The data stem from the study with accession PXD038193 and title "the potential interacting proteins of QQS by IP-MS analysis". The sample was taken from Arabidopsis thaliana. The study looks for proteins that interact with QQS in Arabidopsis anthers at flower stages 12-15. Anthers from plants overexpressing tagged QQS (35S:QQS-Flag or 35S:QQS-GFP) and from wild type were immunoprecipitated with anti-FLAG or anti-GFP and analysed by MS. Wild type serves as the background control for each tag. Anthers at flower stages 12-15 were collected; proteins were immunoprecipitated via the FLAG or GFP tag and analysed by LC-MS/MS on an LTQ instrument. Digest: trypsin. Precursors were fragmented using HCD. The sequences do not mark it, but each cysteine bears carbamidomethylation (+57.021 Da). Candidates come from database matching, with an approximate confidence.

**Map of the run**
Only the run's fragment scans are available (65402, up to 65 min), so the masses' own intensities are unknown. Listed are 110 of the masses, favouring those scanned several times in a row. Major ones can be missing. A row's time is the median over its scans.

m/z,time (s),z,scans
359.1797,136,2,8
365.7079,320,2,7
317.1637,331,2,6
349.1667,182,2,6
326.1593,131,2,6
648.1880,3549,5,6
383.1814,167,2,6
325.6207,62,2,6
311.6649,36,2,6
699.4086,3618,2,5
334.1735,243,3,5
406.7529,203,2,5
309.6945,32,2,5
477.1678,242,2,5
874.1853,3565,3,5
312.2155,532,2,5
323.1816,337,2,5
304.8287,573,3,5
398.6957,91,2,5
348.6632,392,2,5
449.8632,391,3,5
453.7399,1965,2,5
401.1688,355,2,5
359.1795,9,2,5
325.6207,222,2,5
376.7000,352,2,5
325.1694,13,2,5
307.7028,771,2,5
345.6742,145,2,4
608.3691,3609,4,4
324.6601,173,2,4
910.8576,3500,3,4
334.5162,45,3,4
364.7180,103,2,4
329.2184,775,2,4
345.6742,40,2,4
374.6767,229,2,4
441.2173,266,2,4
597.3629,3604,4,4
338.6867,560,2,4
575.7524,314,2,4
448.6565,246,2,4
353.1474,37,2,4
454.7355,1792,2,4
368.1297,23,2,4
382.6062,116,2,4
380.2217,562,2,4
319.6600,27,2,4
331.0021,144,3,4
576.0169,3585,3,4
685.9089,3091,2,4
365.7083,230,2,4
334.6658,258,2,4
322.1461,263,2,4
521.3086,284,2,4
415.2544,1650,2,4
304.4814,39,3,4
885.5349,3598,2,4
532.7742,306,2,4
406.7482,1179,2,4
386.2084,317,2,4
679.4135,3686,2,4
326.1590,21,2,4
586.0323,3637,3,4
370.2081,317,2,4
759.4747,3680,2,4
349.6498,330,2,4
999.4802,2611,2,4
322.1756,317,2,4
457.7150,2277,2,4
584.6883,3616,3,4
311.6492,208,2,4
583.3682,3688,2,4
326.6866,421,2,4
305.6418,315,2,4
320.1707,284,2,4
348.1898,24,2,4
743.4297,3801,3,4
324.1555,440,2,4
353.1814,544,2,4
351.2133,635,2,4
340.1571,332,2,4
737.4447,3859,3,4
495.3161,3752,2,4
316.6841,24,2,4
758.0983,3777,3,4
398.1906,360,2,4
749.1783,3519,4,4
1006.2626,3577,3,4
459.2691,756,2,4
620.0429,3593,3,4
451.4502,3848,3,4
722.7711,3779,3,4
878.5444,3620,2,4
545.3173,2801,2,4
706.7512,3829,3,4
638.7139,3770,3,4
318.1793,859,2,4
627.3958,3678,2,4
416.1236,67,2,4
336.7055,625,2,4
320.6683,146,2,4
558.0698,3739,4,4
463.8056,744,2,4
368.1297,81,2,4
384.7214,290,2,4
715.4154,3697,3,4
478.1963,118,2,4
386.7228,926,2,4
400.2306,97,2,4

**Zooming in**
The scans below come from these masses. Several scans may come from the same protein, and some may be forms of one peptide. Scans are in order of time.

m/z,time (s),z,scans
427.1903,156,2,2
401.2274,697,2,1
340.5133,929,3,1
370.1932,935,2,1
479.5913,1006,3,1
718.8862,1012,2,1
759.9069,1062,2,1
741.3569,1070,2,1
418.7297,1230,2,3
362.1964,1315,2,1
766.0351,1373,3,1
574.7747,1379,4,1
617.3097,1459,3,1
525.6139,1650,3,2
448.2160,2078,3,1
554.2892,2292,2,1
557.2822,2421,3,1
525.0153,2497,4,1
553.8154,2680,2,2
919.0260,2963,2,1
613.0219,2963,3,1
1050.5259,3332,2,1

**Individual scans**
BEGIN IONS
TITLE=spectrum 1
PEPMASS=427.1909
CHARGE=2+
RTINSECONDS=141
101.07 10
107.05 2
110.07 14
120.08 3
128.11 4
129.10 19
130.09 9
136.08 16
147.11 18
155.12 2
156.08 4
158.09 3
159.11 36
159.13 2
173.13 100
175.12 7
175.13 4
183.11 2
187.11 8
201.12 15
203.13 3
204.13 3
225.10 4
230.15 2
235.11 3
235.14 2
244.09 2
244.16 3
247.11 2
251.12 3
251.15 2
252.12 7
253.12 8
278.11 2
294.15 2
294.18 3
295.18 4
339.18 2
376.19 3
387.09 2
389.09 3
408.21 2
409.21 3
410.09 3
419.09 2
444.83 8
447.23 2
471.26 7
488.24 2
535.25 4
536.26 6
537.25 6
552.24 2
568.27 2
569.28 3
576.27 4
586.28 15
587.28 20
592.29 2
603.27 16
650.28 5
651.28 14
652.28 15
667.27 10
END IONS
Matched peaks: none made
Leading candidate: no reliable match

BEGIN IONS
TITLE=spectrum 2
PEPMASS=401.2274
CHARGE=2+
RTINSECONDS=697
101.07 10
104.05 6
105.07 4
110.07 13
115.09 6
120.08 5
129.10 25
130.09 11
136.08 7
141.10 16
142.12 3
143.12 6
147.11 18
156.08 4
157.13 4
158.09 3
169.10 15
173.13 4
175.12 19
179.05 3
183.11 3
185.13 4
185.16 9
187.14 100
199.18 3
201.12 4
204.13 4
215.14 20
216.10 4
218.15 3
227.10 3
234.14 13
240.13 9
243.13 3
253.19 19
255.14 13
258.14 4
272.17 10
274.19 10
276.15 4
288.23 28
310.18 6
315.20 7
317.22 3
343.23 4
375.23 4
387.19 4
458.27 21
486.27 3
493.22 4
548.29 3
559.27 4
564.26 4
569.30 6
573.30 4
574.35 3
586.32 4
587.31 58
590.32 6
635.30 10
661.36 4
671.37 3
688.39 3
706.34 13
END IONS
Matched peaks: {"175.12": "y1 +R", "272.17": "y2 +P", "458.27": "y4 +SV", "587.31": "y5 +E", "215.14": "b2 +TL", "158.09": "y1-NH3", "255.14": "y2-NH3", "569.30": "y5-H2O", "187.14": "a2"}
Leading candidate: TLESVPR, probability 90%

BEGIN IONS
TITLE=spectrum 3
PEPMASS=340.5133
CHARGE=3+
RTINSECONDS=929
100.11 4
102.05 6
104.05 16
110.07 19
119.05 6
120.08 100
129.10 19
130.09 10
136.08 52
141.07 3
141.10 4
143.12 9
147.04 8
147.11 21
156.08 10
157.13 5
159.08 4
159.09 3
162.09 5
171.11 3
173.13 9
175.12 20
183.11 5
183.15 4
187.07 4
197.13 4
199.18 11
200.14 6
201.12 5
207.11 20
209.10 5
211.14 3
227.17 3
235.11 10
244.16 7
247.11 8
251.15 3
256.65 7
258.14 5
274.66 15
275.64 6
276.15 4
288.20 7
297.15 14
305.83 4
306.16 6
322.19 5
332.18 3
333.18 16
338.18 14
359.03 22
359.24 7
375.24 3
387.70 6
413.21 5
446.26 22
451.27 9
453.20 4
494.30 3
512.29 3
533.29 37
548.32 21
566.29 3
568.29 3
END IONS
Matched peaks: {"156.08": "y1 +H", "413.21": "y4 +GVT", "207.11": "y4++", "275.64": "y5++ +H", "332.18": "y6++ +L", "338.18": "y3-H2O", "387.70": "y7-H2O++", "200.14": "a2", "102.05": "imm. E", "110.07": "imm. H"}
Leading candidate: NIELHGVTH, probability 30%; alternatively DALLGHHEK, probability 15%; alternatively other, probability 55%
The evidence is split between these peptides.

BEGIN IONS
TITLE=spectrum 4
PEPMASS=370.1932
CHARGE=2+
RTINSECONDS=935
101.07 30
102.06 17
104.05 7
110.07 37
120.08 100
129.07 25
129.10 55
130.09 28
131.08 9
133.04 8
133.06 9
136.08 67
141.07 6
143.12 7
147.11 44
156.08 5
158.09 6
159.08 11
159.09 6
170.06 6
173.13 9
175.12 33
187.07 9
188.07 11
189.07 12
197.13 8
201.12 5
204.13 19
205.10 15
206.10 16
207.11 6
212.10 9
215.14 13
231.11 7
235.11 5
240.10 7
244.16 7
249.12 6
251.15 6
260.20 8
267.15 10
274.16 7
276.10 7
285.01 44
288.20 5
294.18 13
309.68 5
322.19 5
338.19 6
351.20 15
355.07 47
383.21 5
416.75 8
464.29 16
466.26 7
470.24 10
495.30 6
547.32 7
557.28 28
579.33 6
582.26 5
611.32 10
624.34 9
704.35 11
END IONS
Matched peaks: {"147.11": "y1 +K", "204.13": "y2 +G", "351.20": "y3 +F", "464.29": "y4 +L", "611.32": "y5 +M(+15.99)", "129.07": "b2 +GA", "276.10": "b3 +M(+15.99)", "129.10": "y1-H2O", "130.09": "y1-NH3", "547.32": "y5-CH4SO", "212.10": "b3-CH4SO", "101.07": "a2", "338.19": "prec-CH4SO++", "104.05": "imm. M", "120.08": "imm. F"}
Leading candidate: GAM(+15.99)LFGK, probability 98%

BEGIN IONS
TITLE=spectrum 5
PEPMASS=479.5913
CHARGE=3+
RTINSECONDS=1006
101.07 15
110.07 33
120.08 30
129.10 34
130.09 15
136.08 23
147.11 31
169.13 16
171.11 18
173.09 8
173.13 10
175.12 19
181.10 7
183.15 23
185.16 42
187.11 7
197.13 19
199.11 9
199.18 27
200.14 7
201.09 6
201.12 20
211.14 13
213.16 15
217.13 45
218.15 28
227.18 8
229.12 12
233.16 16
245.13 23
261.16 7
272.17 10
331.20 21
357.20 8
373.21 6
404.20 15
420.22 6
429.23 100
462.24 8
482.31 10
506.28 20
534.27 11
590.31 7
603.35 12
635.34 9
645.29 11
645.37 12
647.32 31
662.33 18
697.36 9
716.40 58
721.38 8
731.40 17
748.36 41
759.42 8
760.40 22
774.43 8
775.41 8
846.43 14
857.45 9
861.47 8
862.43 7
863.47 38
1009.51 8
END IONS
Matched peaks: {"175.12": "y1 +R", "272.17": "y2 +P", "506.28": "y4 +PH", "721.38": "y6 +SQ", "404.20": "y10+++", "227.18": "b2 +LI", "716.40": "b6", "245.13": "y4-NH3++", "199.18": "a2", "101.07": "imm. Q", "110.07": "imm. H", "136.08": "imm. Y"}
Leading candidate: LIPTYQSQPHPR, probability 90%
Probable co-eluting peptide: VPLGCVPSK (2+, m/z 478.77): y1 147.11, b2 197.13, y3 331.20, y6 647.32, y7 760.40, y8 857.45

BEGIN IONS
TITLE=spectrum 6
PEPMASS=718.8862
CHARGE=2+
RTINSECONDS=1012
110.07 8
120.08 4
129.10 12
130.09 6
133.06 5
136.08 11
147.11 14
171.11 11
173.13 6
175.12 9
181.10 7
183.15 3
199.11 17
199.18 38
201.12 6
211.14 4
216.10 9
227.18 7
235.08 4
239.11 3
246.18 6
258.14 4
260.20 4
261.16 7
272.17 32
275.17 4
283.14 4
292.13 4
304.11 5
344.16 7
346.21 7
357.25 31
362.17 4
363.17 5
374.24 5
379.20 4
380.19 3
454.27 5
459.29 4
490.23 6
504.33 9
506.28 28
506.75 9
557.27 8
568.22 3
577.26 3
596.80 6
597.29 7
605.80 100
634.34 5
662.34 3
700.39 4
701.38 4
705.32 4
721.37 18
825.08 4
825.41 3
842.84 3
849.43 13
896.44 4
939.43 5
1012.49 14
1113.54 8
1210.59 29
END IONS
The same neutral mass as scan 5, in a different charge state and at about the same time. Recurring here: that scan's b2, y1, y2, y4 and y6.
Matched peaks: {"175.12": "y1 +R", "272.17": "y2 +P", "506.28": "y4 +PH", "634.34": "y5 +Q", "721.37": "y6 +S", "849.43": "y7 +Q", "1012.49": "y8 +Y", "506.75": "y8++", "1113.54": "y9 +T", "557.27": "y9++", "1210.59": "y10 +P", "605.80": "y10++", "662.34": "y11++ +I", "227.18": "b2 +LI", "596.80": "y10-H2O++", "597.29": "y10-NH3++", "199.18": "a2", "171.11": "PT-CO internal", "181.10": "PT-H2O internal", "183.15": "IP-CO internal", "199.11": "PT internal", "211.14": "IP internal", "216.10": "QS internal", "292.13": "YQ internal", "344.16": "PTY-H2O internal", "362.17": "PTY internal", "490.23": "PTYQ internal", "577.26": "PTYQS internal", "705.32": "PTYQSQ internal", "110.07": "imm. H", "136.08": "imm. Y"}
Leading candidate: LIPTYQSQPHPR, probability 99%

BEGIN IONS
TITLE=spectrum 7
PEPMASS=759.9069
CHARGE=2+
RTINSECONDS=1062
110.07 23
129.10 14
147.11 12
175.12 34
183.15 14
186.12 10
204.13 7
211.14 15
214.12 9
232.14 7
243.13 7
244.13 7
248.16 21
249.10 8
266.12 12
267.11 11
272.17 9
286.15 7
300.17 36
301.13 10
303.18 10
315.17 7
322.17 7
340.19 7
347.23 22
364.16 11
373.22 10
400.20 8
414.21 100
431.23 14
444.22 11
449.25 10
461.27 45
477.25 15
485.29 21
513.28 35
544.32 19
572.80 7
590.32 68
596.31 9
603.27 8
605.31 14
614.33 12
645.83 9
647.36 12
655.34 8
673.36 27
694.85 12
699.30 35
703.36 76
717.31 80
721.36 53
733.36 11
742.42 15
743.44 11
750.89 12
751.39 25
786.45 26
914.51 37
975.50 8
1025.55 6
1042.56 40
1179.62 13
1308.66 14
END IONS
Matched peaks: {"175.12": "y1 +R", "303.18": "y2 +Q", "431.23": "y3 +Q", "544.32": "y4 +L", "673.36": "y5 +E", "786.45": "y6 +I", "914.51": "y7 +Q", "1042.56": "y8 +Q", "1179.62": "y9 +H", "590.32": "y9++", "1308.66": "y10 +E", "703.36": "y11++ +P", "211.14": "b2 +LP", "340.19": "b3 +E", "477.25": "b4 +H", "605.31": "b5 +Q", "733.36": "b6 +Q", "975.50": "b8 +IE", "286.15": "y2-NH3", "414.21": "y3-NH3", "1025.55": "y8-NH3", "645.83": "y10-H2O++", "694.85": "y11-NH3++", "322.17": "b3-H2O", "183.15": "a2", "449.25": "a4", "750.89": "prec-H2O++", "751.39": "prec-NH3++", "243.13": "IE internal", "249.10": "EH-H2O internal", "266.12": "HQ internal", "267.11": "EH internal", "364.16": "PEH internal", "110.07": "imm. H"}
Leading candidate: LPEHQQIELQQR, probability 99%

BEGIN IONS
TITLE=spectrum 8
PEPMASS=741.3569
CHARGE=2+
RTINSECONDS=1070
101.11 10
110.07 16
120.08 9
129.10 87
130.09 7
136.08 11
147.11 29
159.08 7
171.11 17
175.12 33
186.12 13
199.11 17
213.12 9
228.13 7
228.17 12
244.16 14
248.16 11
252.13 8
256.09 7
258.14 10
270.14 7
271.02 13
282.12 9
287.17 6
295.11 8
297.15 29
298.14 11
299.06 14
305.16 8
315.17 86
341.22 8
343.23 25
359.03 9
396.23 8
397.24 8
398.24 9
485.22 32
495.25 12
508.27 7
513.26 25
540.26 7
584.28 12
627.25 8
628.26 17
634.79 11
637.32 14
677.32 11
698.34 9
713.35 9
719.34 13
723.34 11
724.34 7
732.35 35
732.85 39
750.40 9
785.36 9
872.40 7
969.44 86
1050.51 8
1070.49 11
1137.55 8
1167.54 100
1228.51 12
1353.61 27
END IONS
Matched peaks: {"175.12": "y1 +R", "540.26": "y4 +SMF", "698.34": "y6 +SA", "785.36": "y7 +S", "872.40": "y8 +S", "969.44": "y9 +P", "485.22": "y9++", "1070.49": "y10 +T", "1167.54": "y11 +P", "584.28": "y11++", "1353.61": "y13 +GE", "186.12": "b2 +KG", "315.17": "b3 +E", "513.26": "b5 +PT", "305.16": "y2-NH3", "297.15": "b3-H2O", "298.14": "b3-NH3", "495.25": "b5-H2O", "101.11": "a1", "287.17": "a3", "732.35": "prec-H2O++", "732.85": "prec-NH3++", "159.08": "SA internal", "171.11": "PT-CO internal", "199.11": "PT internal", "120.08": "imm. F"}
Leading candidate: KGEPTPSSSASMFR, probability 99%

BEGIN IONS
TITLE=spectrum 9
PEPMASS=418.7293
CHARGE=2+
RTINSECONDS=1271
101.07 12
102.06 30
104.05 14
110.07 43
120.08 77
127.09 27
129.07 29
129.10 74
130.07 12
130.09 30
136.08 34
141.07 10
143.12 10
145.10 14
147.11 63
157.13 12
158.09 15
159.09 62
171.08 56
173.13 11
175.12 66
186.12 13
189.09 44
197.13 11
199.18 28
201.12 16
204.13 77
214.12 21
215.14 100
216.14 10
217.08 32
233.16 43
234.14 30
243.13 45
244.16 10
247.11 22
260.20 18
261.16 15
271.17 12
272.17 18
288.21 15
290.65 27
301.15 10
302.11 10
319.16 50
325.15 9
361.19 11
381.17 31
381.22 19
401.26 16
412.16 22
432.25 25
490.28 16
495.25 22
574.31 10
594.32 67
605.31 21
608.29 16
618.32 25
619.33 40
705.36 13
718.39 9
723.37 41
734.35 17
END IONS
Matched peaks: {"147.11": "y1 +K", "234.14": "y2 +S", "381.22": "y3 +F", "495.25": "y4 +N", "594.32": "y5 +V", "723.37": "y6 +E", "243.13": "b2 +LE", "129.10": "y1-H2O", "130.09": "y1-NH3", "216.14": "y2-H2O", "705.36": "y6-H2O", "215.14": "a2", "361.19": "VNF internal", "102.06": "imm. E", "120.08": "imm. F"}
Leading candidate: LEVNFSK, probability 99%

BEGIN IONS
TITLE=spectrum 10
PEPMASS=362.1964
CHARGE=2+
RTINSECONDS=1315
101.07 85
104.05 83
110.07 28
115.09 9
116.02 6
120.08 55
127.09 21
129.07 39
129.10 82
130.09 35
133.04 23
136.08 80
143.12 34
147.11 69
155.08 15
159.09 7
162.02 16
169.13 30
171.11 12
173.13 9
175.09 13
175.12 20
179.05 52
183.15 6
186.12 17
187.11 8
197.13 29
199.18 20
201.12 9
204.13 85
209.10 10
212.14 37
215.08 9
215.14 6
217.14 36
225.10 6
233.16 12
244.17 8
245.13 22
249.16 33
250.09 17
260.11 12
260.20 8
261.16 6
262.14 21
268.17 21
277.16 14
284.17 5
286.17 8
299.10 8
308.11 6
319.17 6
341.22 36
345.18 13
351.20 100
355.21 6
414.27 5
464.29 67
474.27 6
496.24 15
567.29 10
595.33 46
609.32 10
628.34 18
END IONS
Against scan 4, this peptide measures about 15.99 Da lighter. The peaks in common include scan 4's b2, y1, y2, y3 and y4. Shifted by that mass: scan 4's b3 to 260.11, y5 to 595.33.
Matched peaks: {"147.11": "y1 +K", "204.13": "y2 +G", "351.20": "y3 +F", "464.29": "y4 +L", "595.33": "y5 +M", "129.07": "b2 +GA", "260.11": "b3 +M", "129.10": "y1-H2O", "130.09": "y1-NH3", "186.12": "y2-H2O", "187.11": "y2-NH3", "101.07": "a2", "217.14": "ML-CO internal", "233.16": "LF-CO internal", "245.13": "ML internal", "261.16": "LF internal", "104.05": "imm. M", "120.08": "imm. F"}
Leading candidate: GAMLFGK, probability 95%

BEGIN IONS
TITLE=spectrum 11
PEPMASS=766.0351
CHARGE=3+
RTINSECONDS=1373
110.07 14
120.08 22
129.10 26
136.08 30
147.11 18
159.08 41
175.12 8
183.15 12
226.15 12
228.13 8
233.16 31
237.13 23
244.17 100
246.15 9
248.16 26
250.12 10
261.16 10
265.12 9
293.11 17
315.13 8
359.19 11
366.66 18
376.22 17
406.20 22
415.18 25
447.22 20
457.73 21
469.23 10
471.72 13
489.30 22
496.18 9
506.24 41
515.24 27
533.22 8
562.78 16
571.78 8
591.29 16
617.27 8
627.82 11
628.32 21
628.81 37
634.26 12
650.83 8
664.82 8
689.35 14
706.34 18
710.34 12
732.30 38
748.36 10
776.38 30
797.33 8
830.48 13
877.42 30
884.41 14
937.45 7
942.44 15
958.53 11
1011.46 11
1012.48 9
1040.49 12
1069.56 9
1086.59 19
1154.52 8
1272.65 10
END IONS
Matched peaks: {"147.11": "y1 +K", "244.17": "y2 +P", "359.19": "y3 +D", "689.35": "y7", "776.38": "y8 +S", "877.42": "y9 +T", "1040.49": "y10 +Y", "1154.52": "y11 +N", "237.13": "b2 +VH", "617.27": "b5 +NEH", "732.30": "b6 +D", "366.66": "b6++", "415.18": "b7++ +P", "942.44": "b8 +I", "471.72": "b8++", "515.24": "b9++ +S", "571.78": "b10++ +L", "628.81": "b11++ +N", "710.34": "b12++ +Y", "129.10": "y1-H2O", "226.15": "y2-H2O", "1011.46": "b9-H2O", "506.24": "b9-H2O++", "562.78": "b10-H2O++", "159.08": "GT internal", "228.13": "LN internal", "265.12": "YT internal", "496.18": "NEHD internal", "110.07": "imm. H", "136.08": "imm. Y"}
Leading candidate: VHNEHDPISLNYTSGTTADPK, probability 99%

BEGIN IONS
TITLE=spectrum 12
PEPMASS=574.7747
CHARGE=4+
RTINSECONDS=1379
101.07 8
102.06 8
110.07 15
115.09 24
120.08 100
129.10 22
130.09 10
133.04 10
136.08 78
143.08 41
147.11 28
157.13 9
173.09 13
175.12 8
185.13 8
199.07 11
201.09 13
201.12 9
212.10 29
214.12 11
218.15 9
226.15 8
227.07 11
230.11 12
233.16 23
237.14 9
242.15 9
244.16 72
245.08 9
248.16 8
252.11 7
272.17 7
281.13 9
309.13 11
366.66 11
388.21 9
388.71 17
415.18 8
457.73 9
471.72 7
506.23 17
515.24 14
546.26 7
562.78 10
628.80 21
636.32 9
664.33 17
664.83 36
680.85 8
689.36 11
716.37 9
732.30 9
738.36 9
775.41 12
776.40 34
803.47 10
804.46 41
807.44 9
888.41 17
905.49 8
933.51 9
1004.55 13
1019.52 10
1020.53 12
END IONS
The same neutral mass as scan 11, in a different charge state and at about the same time. Recurring here: scan 11's b6++, b7++, b8++, b9++, b11++, y1, y2 and y7.
Matched peaks: {"147.11": "y1 +K", "244.16": "y2 +P", "689.36": "y7", "237.14": "b2 +VH", "732.30": "b6", "366.66": "b6++", "415.18": "b7++ +P", "471.72": "b8++ +I", "515.24": "b9++ +S", "628.80": "b11++ +LN", "129.10": "y1-H2O", "130.09": "y1-NH3", "226.15": "y2-H2O", "506.23": "b9-H2O++", "562.78": "b10-H2O++", "102.06": "imm. E", "110.07": "imm. H", "136.08": "imm. Y"}
Leading candidate: VHNEHDPISLNYTSGTTADPK, probability 90%

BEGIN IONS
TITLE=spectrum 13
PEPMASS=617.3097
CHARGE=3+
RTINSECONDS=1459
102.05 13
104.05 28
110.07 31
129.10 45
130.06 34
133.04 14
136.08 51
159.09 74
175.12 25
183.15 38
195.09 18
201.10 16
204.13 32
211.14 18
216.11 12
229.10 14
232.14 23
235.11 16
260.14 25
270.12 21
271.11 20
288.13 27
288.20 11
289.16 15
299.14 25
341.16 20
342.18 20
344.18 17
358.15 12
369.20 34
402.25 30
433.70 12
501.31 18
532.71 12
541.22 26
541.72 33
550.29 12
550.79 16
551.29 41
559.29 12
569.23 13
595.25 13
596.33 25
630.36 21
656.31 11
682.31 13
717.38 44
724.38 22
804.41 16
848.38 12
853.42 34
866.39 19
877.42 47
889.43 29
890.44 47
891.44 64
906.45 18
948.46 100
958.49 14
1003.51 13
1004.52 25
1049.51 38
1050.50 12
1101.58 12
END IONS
Matched peaks: {"175.12": "y1 +R", "232.14": "y2 +G", "369.20": "y3 +H", "596.33": "y5 +NI", "724.38": "y6 +Q", "853.42": "y7 +E", "559.29": "y14+++", "569.23": "b5", "682.31": "b6 +L", "866.39": "b8-H2O", "433.70": "b8-H2O++", "102.05": "imm. E", "110.07": "imm. H"}
Leading candidate: SSHQELTTIEQNIHGR, probability 99%

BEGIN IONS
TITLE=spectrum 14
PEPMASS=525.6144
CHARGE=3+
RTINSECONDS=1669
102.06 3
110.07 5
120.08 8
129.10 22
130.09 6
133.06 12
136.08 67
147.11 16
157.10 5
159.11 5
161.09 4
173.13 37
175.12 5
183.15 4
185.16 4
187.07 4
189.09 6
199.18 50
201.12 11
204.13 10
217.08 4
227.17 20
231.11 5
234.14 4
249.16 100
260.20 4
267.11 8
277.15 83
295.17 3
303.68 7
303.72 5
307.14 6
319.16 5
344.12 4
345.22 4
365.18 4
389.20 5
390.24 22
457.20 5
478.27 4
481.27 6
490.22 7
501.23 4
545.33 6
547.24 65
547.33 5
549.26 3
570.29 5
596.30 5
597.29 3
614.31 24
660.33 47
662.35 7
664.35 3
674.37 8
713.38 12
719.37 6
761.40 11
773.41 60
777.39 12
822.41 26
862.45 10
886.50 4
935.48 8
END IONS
Matched peaks: {"147.11": "y1 +K", "260.20": "y2 +I", "545.33": "y5 +GDL", "674.37": "y6 +E", "761.40": "y7 +S", "862.45": "y8 +T", "501.23": "b5", "614.31": "b6 +L", "713.38": "b7 +V", "129.10": "y1-H2O", "130.09": "y1-NH3", "596.30": "b6-H2O", "597.29": "b6-NH3", "102.06": "imm. E"}
Leading candidate: KGEEGLVTSEGDLIK, probability 90%
Probable co-eluting peptide: YLLLGGNDGK (2+, m/z 525.29): y2 204.13, b2 277.15, y3 319.16, b3 390.24, y5 490.22, y6 547.24, y7 660.33, y8 773.41

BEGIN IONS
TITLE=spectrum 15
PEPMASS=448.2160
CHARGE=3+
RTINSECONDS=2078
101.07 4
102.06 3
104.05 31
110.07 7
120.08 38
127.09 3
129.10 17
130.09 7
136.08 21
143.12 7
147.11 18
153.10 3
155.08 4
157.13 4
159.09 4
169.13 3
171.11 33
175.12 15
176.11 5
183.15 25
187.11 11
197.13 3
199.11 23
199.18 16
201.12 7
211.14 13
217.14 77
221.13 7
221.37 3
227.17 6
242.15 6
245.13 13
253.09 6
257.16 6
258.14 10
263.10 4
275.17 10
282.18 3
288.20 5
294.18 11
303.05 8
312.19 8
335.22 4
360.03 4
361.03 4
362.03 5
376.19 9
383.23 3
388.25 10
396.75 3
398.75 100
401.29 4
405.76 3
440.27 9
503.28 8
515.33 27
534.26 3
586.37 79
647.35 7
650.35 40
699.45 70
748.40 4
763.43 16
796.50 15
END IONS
Matched peaks: {"147.11": "y1 +K", "294.18": "y2 +F", "129.10": "y1-H2O", "130.09": "y1-NH3", "201.12": "a2", "102.06": "imm. E", "110.07": "imm. H", "120.08": "imm. F", "136.08": "imm. Y"}
Leading candidate: IDHEYDYLFK, probability 60%; alternatively other, probability 40%

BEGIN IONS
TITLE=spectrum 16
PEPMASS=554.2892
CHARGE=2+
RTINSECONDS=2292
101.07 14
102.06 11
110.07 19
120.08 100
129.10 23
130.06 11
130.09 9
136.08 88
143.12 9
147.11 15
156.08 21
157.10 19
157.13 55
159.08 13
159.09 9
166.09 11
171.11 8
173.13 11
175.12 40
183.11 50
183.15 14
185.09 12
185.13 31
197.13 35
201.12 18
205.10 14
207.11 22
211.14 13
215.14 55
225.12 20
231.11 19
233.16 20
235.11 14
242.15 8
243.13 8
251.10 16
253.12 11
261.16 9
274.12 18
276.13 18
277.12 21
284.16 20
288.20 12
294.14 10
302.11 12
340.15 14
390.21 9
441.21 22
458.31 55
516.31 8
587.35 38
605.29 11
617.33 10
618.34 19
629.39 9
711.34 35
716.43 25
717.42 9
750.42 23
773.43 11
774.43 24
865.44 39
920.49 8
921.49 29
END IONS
Matched peaks: {"175.12": "y1 +R", "288.20": "y2 +I", "458.31": "y4 +GL", "587.35": "y5 +E", "750.42": "y6 +Y", "865.44": "y7 +D", "243.13": "b2 +EL", "225.12": "b2-H2O", "340.15": "b3-H2O", "102.06": "a1", "215.14": "a2", "136.08": "imm. Y"}
Leading candidate: ELDYEGLIR, probability 99%

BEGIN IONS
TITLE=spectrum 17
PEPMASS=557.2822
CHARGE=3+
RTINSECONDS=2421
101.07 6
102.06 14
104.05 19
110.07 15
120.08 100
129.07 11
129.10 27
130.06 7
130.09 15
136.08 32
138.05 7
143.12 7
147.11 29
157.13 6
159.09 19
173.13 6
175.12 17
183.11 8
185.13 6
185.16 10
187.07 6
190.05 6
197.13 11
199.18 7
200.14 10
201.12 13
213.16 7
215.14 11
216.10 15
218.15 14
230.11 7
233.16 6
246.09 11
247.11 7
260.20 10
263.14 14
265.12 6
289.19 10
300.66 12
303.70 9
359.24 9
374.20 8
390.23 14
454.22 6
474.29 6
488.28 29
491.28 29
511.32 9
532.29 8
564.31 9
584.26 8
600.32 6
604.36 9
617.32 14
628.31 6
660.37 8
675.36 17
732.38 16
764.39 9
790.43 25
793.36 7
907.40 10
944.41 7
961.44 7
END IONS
Matched peaks: none made
Leading candidate: unidentified

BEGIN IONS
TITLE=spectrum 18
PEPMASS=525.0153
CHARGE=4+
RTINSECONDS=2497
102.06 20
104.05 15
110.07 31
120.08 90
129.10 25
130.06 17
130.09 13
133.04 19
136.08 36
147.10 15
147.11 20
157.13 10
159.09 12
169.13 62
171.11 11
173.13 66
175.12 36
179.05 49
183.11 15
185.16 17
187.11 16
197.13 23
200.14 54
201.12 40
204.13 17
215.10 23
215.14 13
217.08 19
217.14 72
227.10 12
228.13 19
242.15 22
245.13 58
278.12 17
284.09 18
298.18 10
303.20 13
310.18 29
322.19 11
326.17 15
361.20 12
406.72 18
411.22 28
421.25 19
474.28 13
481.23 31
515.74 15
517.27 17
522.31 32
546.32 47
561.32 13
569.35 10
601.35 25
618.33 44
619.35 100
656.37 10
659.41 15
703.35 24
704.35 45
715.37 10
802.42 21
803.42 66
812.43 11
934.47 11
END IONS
Matched peaks: {"175.12": "y1 +R", "322.19": "y2 +F", "421.25": "y3 +V", "522.31": "y4 +T", "619.35": "y5 +P", "310.18": "y5++", "228.13": "b2 +NI", "601.35": "y5-H2O", "200.14": "a2", "298.18": "VPT internal", "102.06": "imm. E", "104.05": "imm. M", "110.07": "imm. H", "120.08": "imm. F", "133.04": "imm. C(cam)"}
Leading candidate: NIELHGVTHMSCVPTVFR, probability 90%

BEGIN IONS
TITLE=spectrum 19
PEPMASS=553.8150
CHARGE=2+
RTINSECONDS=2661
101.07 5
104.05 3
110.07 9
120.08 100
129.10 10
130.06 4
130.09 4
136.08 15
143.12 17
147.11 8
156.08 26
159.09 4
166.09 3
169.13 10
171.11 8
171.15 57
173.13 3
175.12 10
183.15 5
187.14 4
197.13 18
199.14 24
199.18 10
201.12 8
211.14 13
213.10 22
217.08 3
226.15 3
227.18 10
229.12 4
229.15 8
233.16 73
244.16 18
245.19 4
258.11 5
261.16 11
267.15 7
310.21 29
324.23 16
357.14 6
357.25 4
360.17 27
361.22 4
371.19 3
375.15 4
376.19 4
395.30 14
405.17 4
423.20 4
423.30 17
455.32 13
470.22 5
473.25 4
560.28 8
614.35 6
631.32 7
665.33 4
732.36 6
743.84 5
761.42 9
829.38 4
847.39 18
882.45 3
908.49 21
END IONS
Matched peaks: {"147.11": "y1 +K", "244.16": "y2 +P", "357.25": "y3 +L", "614.35": "y5 +QE", "761.42": "y6 +F", "908.49": "y7 +F", "199.14": "b2 +VV", "129.10": "y1-H2O", "130.09": "y1-NH3", "226.15": "y2-H2O", "732.36": "b6-H2O", "171.15": "a2", "371.19": "QEL internal", "423.20": "FFQ internal", "101.07": "imm. Q", "120.08": "imm. F"}
Leading candidate: VVFFQELPK, probability 99%

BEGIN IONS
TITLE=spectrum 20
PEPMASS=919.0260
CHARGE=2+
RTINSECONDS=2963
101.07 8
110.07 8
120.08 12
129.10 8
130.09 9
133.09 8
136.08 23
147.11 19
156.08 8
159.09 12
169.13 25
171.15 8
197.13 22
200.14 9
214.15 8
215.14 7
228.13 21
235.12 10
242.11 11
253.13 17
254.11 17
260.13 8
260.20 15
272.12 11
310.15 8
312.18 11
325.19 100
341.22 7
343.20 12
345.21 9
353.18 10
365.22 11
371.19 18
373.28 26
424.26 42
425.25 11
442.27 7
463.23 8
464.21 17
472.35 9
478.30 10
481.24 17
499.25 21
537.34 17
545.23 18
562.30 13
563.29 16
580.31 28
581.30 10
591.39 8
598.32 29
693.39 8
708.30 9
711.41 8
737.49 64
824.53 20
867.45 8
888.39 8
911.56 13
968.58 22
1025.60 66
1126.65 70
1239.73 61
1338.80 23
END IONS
Matched peaks: {"147.11": "y1 +K", "260.20": "y2 +I", "373.28": "y3 +L", "472.35": "y4 +V", "737.49": "y7 +PPA", "824.53": "y8 +S", "911.56": "y9 +S", "968.58": "y10 +G", "1025.60": "y11 +G", "1126.65": "y12 +T", "1239.73": "y13 +L", "1338.80": "y14 +V", "272.12": "b3 +SSP", "371.19": "b4 +V", "499.25": "b5 +Q", "598.32": "b6 +V", "711.41": "b7 +L", "129.10": "y1-H2O", "130.09": "y1-NH3", "254.11": "b3-H2O", "353.18": "b4-H2O", "481.24": "b5-H2O", "580.31": "b6-H2O", "693.39": "b7-H2O", "343.20": "a4", "169.13": "PV-CO internal", "197.13": "PV internal", "200.14": "VQ-CO internal", "215.14": "LT internal", "228.13": "VQ internal", "325.19": "PVQ internal", "341.22": "QVL internal", "365.22": "PPAV internal", "424.26": "PVQV internal", "442.27": "QVLT internal", "478.30": "PPAVL internal", "537.34": "PVQVL internal", "591.39": "PPAVLI internal", "101.07": "imm. Q"}
Leading candidate: SSPVQVLTGGSSPPAVLIK, probability 99%

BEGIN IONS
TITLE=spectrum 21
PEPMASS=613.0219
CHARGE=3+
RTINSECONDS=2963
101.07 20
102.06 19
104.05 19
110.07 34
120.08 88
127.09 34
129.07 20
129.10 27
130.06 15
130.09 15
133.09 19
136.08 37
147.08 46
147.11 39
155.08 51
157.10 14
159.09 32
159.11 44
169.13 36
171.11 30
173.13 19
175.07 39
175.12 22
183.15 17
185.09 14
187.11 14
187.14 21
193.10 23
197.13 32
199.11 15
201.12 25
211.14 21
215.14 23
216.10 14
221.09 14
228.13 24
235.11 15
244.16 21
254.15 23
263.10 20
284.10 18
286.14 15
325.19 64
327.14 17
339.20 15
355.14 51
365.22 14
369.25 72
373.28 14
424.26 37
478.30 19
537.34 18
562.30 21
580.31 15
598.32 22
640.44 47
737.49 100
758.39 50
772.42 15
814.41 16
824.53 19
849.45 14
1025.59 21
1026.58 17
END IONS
Same neutral mass as scan 20, in a different charge state and at about the same time. Shared peaks include scan 20's b6, y1, y3, y7 and y8.
Matched peaks: {"147.11": "y1 +K", "373.28": "y3 +LI", "187.14": "y3++", "640.44": "y6 +PAV", "737.49": "y7 +P", "369.25": "y7++", "824.53": "y8 +S", "175.07": "b2 +SS", "598.32": "b6", "129.10": "y1-H2O", "130.09": "y1-NH3", "580.31": "b6-H2O", "147.08": "a2", "216.10": "TGG internal", "325.19": "PVQ internal", "365.22": "PPAV internal", "424.26": "PVQV internal", "478.30": "PPAVL internal", "537.34": "PVQVL internal", "101.07": "imm. Q"}
Leading candidate: SSPVQVLTGGSSPPAVLIK, probability 90%

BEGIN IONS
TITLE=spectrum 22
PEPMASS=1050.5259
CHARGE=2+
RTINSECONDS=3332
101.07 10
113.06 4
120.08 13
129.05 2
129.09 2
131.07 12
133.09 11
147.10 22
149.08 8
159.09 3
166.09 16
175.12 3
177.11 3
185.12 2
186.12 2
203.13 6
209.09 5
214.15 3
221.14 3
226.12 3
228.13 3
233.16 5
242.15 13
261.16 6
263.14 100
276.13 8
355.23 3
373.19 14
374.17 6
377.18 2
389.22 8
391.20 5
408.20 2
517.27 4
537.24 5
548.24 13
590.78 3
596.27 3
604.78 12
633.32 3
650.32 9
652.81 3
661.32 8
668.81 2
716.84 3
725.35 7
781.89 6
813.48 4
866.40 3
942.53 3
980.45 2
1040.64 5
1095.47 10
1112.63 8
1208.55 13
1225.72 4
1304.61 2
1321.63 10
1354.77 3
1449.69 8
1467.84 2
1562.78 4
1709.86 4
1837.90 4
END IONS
Matched peaks: {"166.09": "y1 +F", "263.14": "y2 +P", "391.20": "y3 +Q", "408.20": "b4", "537.24": "b5 +E", "650.32": "b6 +I", "866.40": "b8 +SE", "980.45": "b9 +N", "1095.47": "b10 +D", "548.24": "b10++", "1208.55": "b11 +L", "604.78": "b11++", "1321.63": "b12 +L", "661.32": "b12++", "1449.69": "b13 +Q", "725.35": "b13++", "1562.78": "b14 +L", "781.89": "b14++", "1709.86": "b15 +F", "1837.90": "b16 +Q", "373.19": "y3-H2O", "374.17": "y3-NH3", "596.27": "b11-NH3++", "1304.61": "b12-NH3", "652.81": "b12-NH3++", "716.84": "b13-NH3++", "186.12": "a2", "214.15": "LQ-CO internal", "226.12": "QP internal", "233.16": "LF-CO internal", "242.15": "LQ internal", "261.16": "LF internal", "276.13": "FQ internal", "355.23": "LLQ internal", "389.22": "QLF internal", "517.27": "QLFQ internal", "101.07": "imm. Q", "120.08": "imm. F"}
Leading candidate: NVGHEISENDLLQLFQPF, probability 99%

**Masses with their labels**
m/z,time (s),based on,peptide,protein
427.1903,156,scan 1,unknown,-
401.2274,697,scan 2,TLESVPR,AAE11
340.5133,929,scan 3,NIELHGVTH (only a guess),"AAE11, if the peptide is right"
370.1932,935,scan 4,GAM(+15.99)LFGK,At1g43190
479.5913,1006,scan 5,LIPTYQSQPHPR,AAE11
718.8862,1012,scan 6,LIPTYQSQPHPR,AAE11
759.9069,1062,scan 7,LPEHQQIELQQR,AAE11
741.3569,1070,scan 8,KGEPTPSSSASMFR,AAE11
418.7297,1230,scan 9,LEVNFSK,At1g43190
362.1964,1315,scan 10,GAMLFGK,At1g43190
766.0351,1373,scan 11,VHNEHDPISLNYTSGTTADPK,AAE11
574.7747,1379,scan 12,VHNEHDPISLNYTSGTTADPK,AAE11
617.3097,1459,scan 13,SSHQELTTIEQNIHGR,At1g43190
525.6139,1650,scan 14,KGEEGLVTSEGDLIK,AAE11
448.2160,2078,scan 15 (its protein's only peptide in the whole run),IDHEYDYLFK (uncertain),"RABA2B, if the peptide is right (rests on one peptide)"
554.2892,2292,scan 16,ELDYEGLIR,AAE11
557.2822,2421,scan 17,unknown,-
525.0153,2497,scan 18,NIELHGVTHMSCVPTVFR,AAE11
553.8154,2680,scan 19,VVFFQELPK,AAE11
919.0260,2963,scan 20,SSPVQVLTGGSSPPAVLIK,AAE11
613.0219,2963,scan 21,SSPVQVLTGGSSPPAVLIK,AAE11
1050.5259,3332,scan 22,NVGHEISENDLLQLFQPF,At1g43190

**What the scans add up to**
- Scans 2, 5, 6, 7, 8, 11, 12, 14, 16, 18, 19, 20 and 21: 10 peptides of Butyrate--CoA ligase AAE11, peroxisomal (AAE11, Q9C8D4). These scans cover residues 131-142, 159-202, 269-286, 300-318, 352-363, 381-387, 493-507 and 522-530 of its 572 residues. Scan 3 may belong here too.
- Scans 4, 9, 10, 13 and 22: 4 peptides of Polypyrimidine tract-binding protein homolog 3 (At1g43190, Q6ICX4). These scans cover residues 12-29, 78-93, 304-310 and 312-318 of its 432 residues.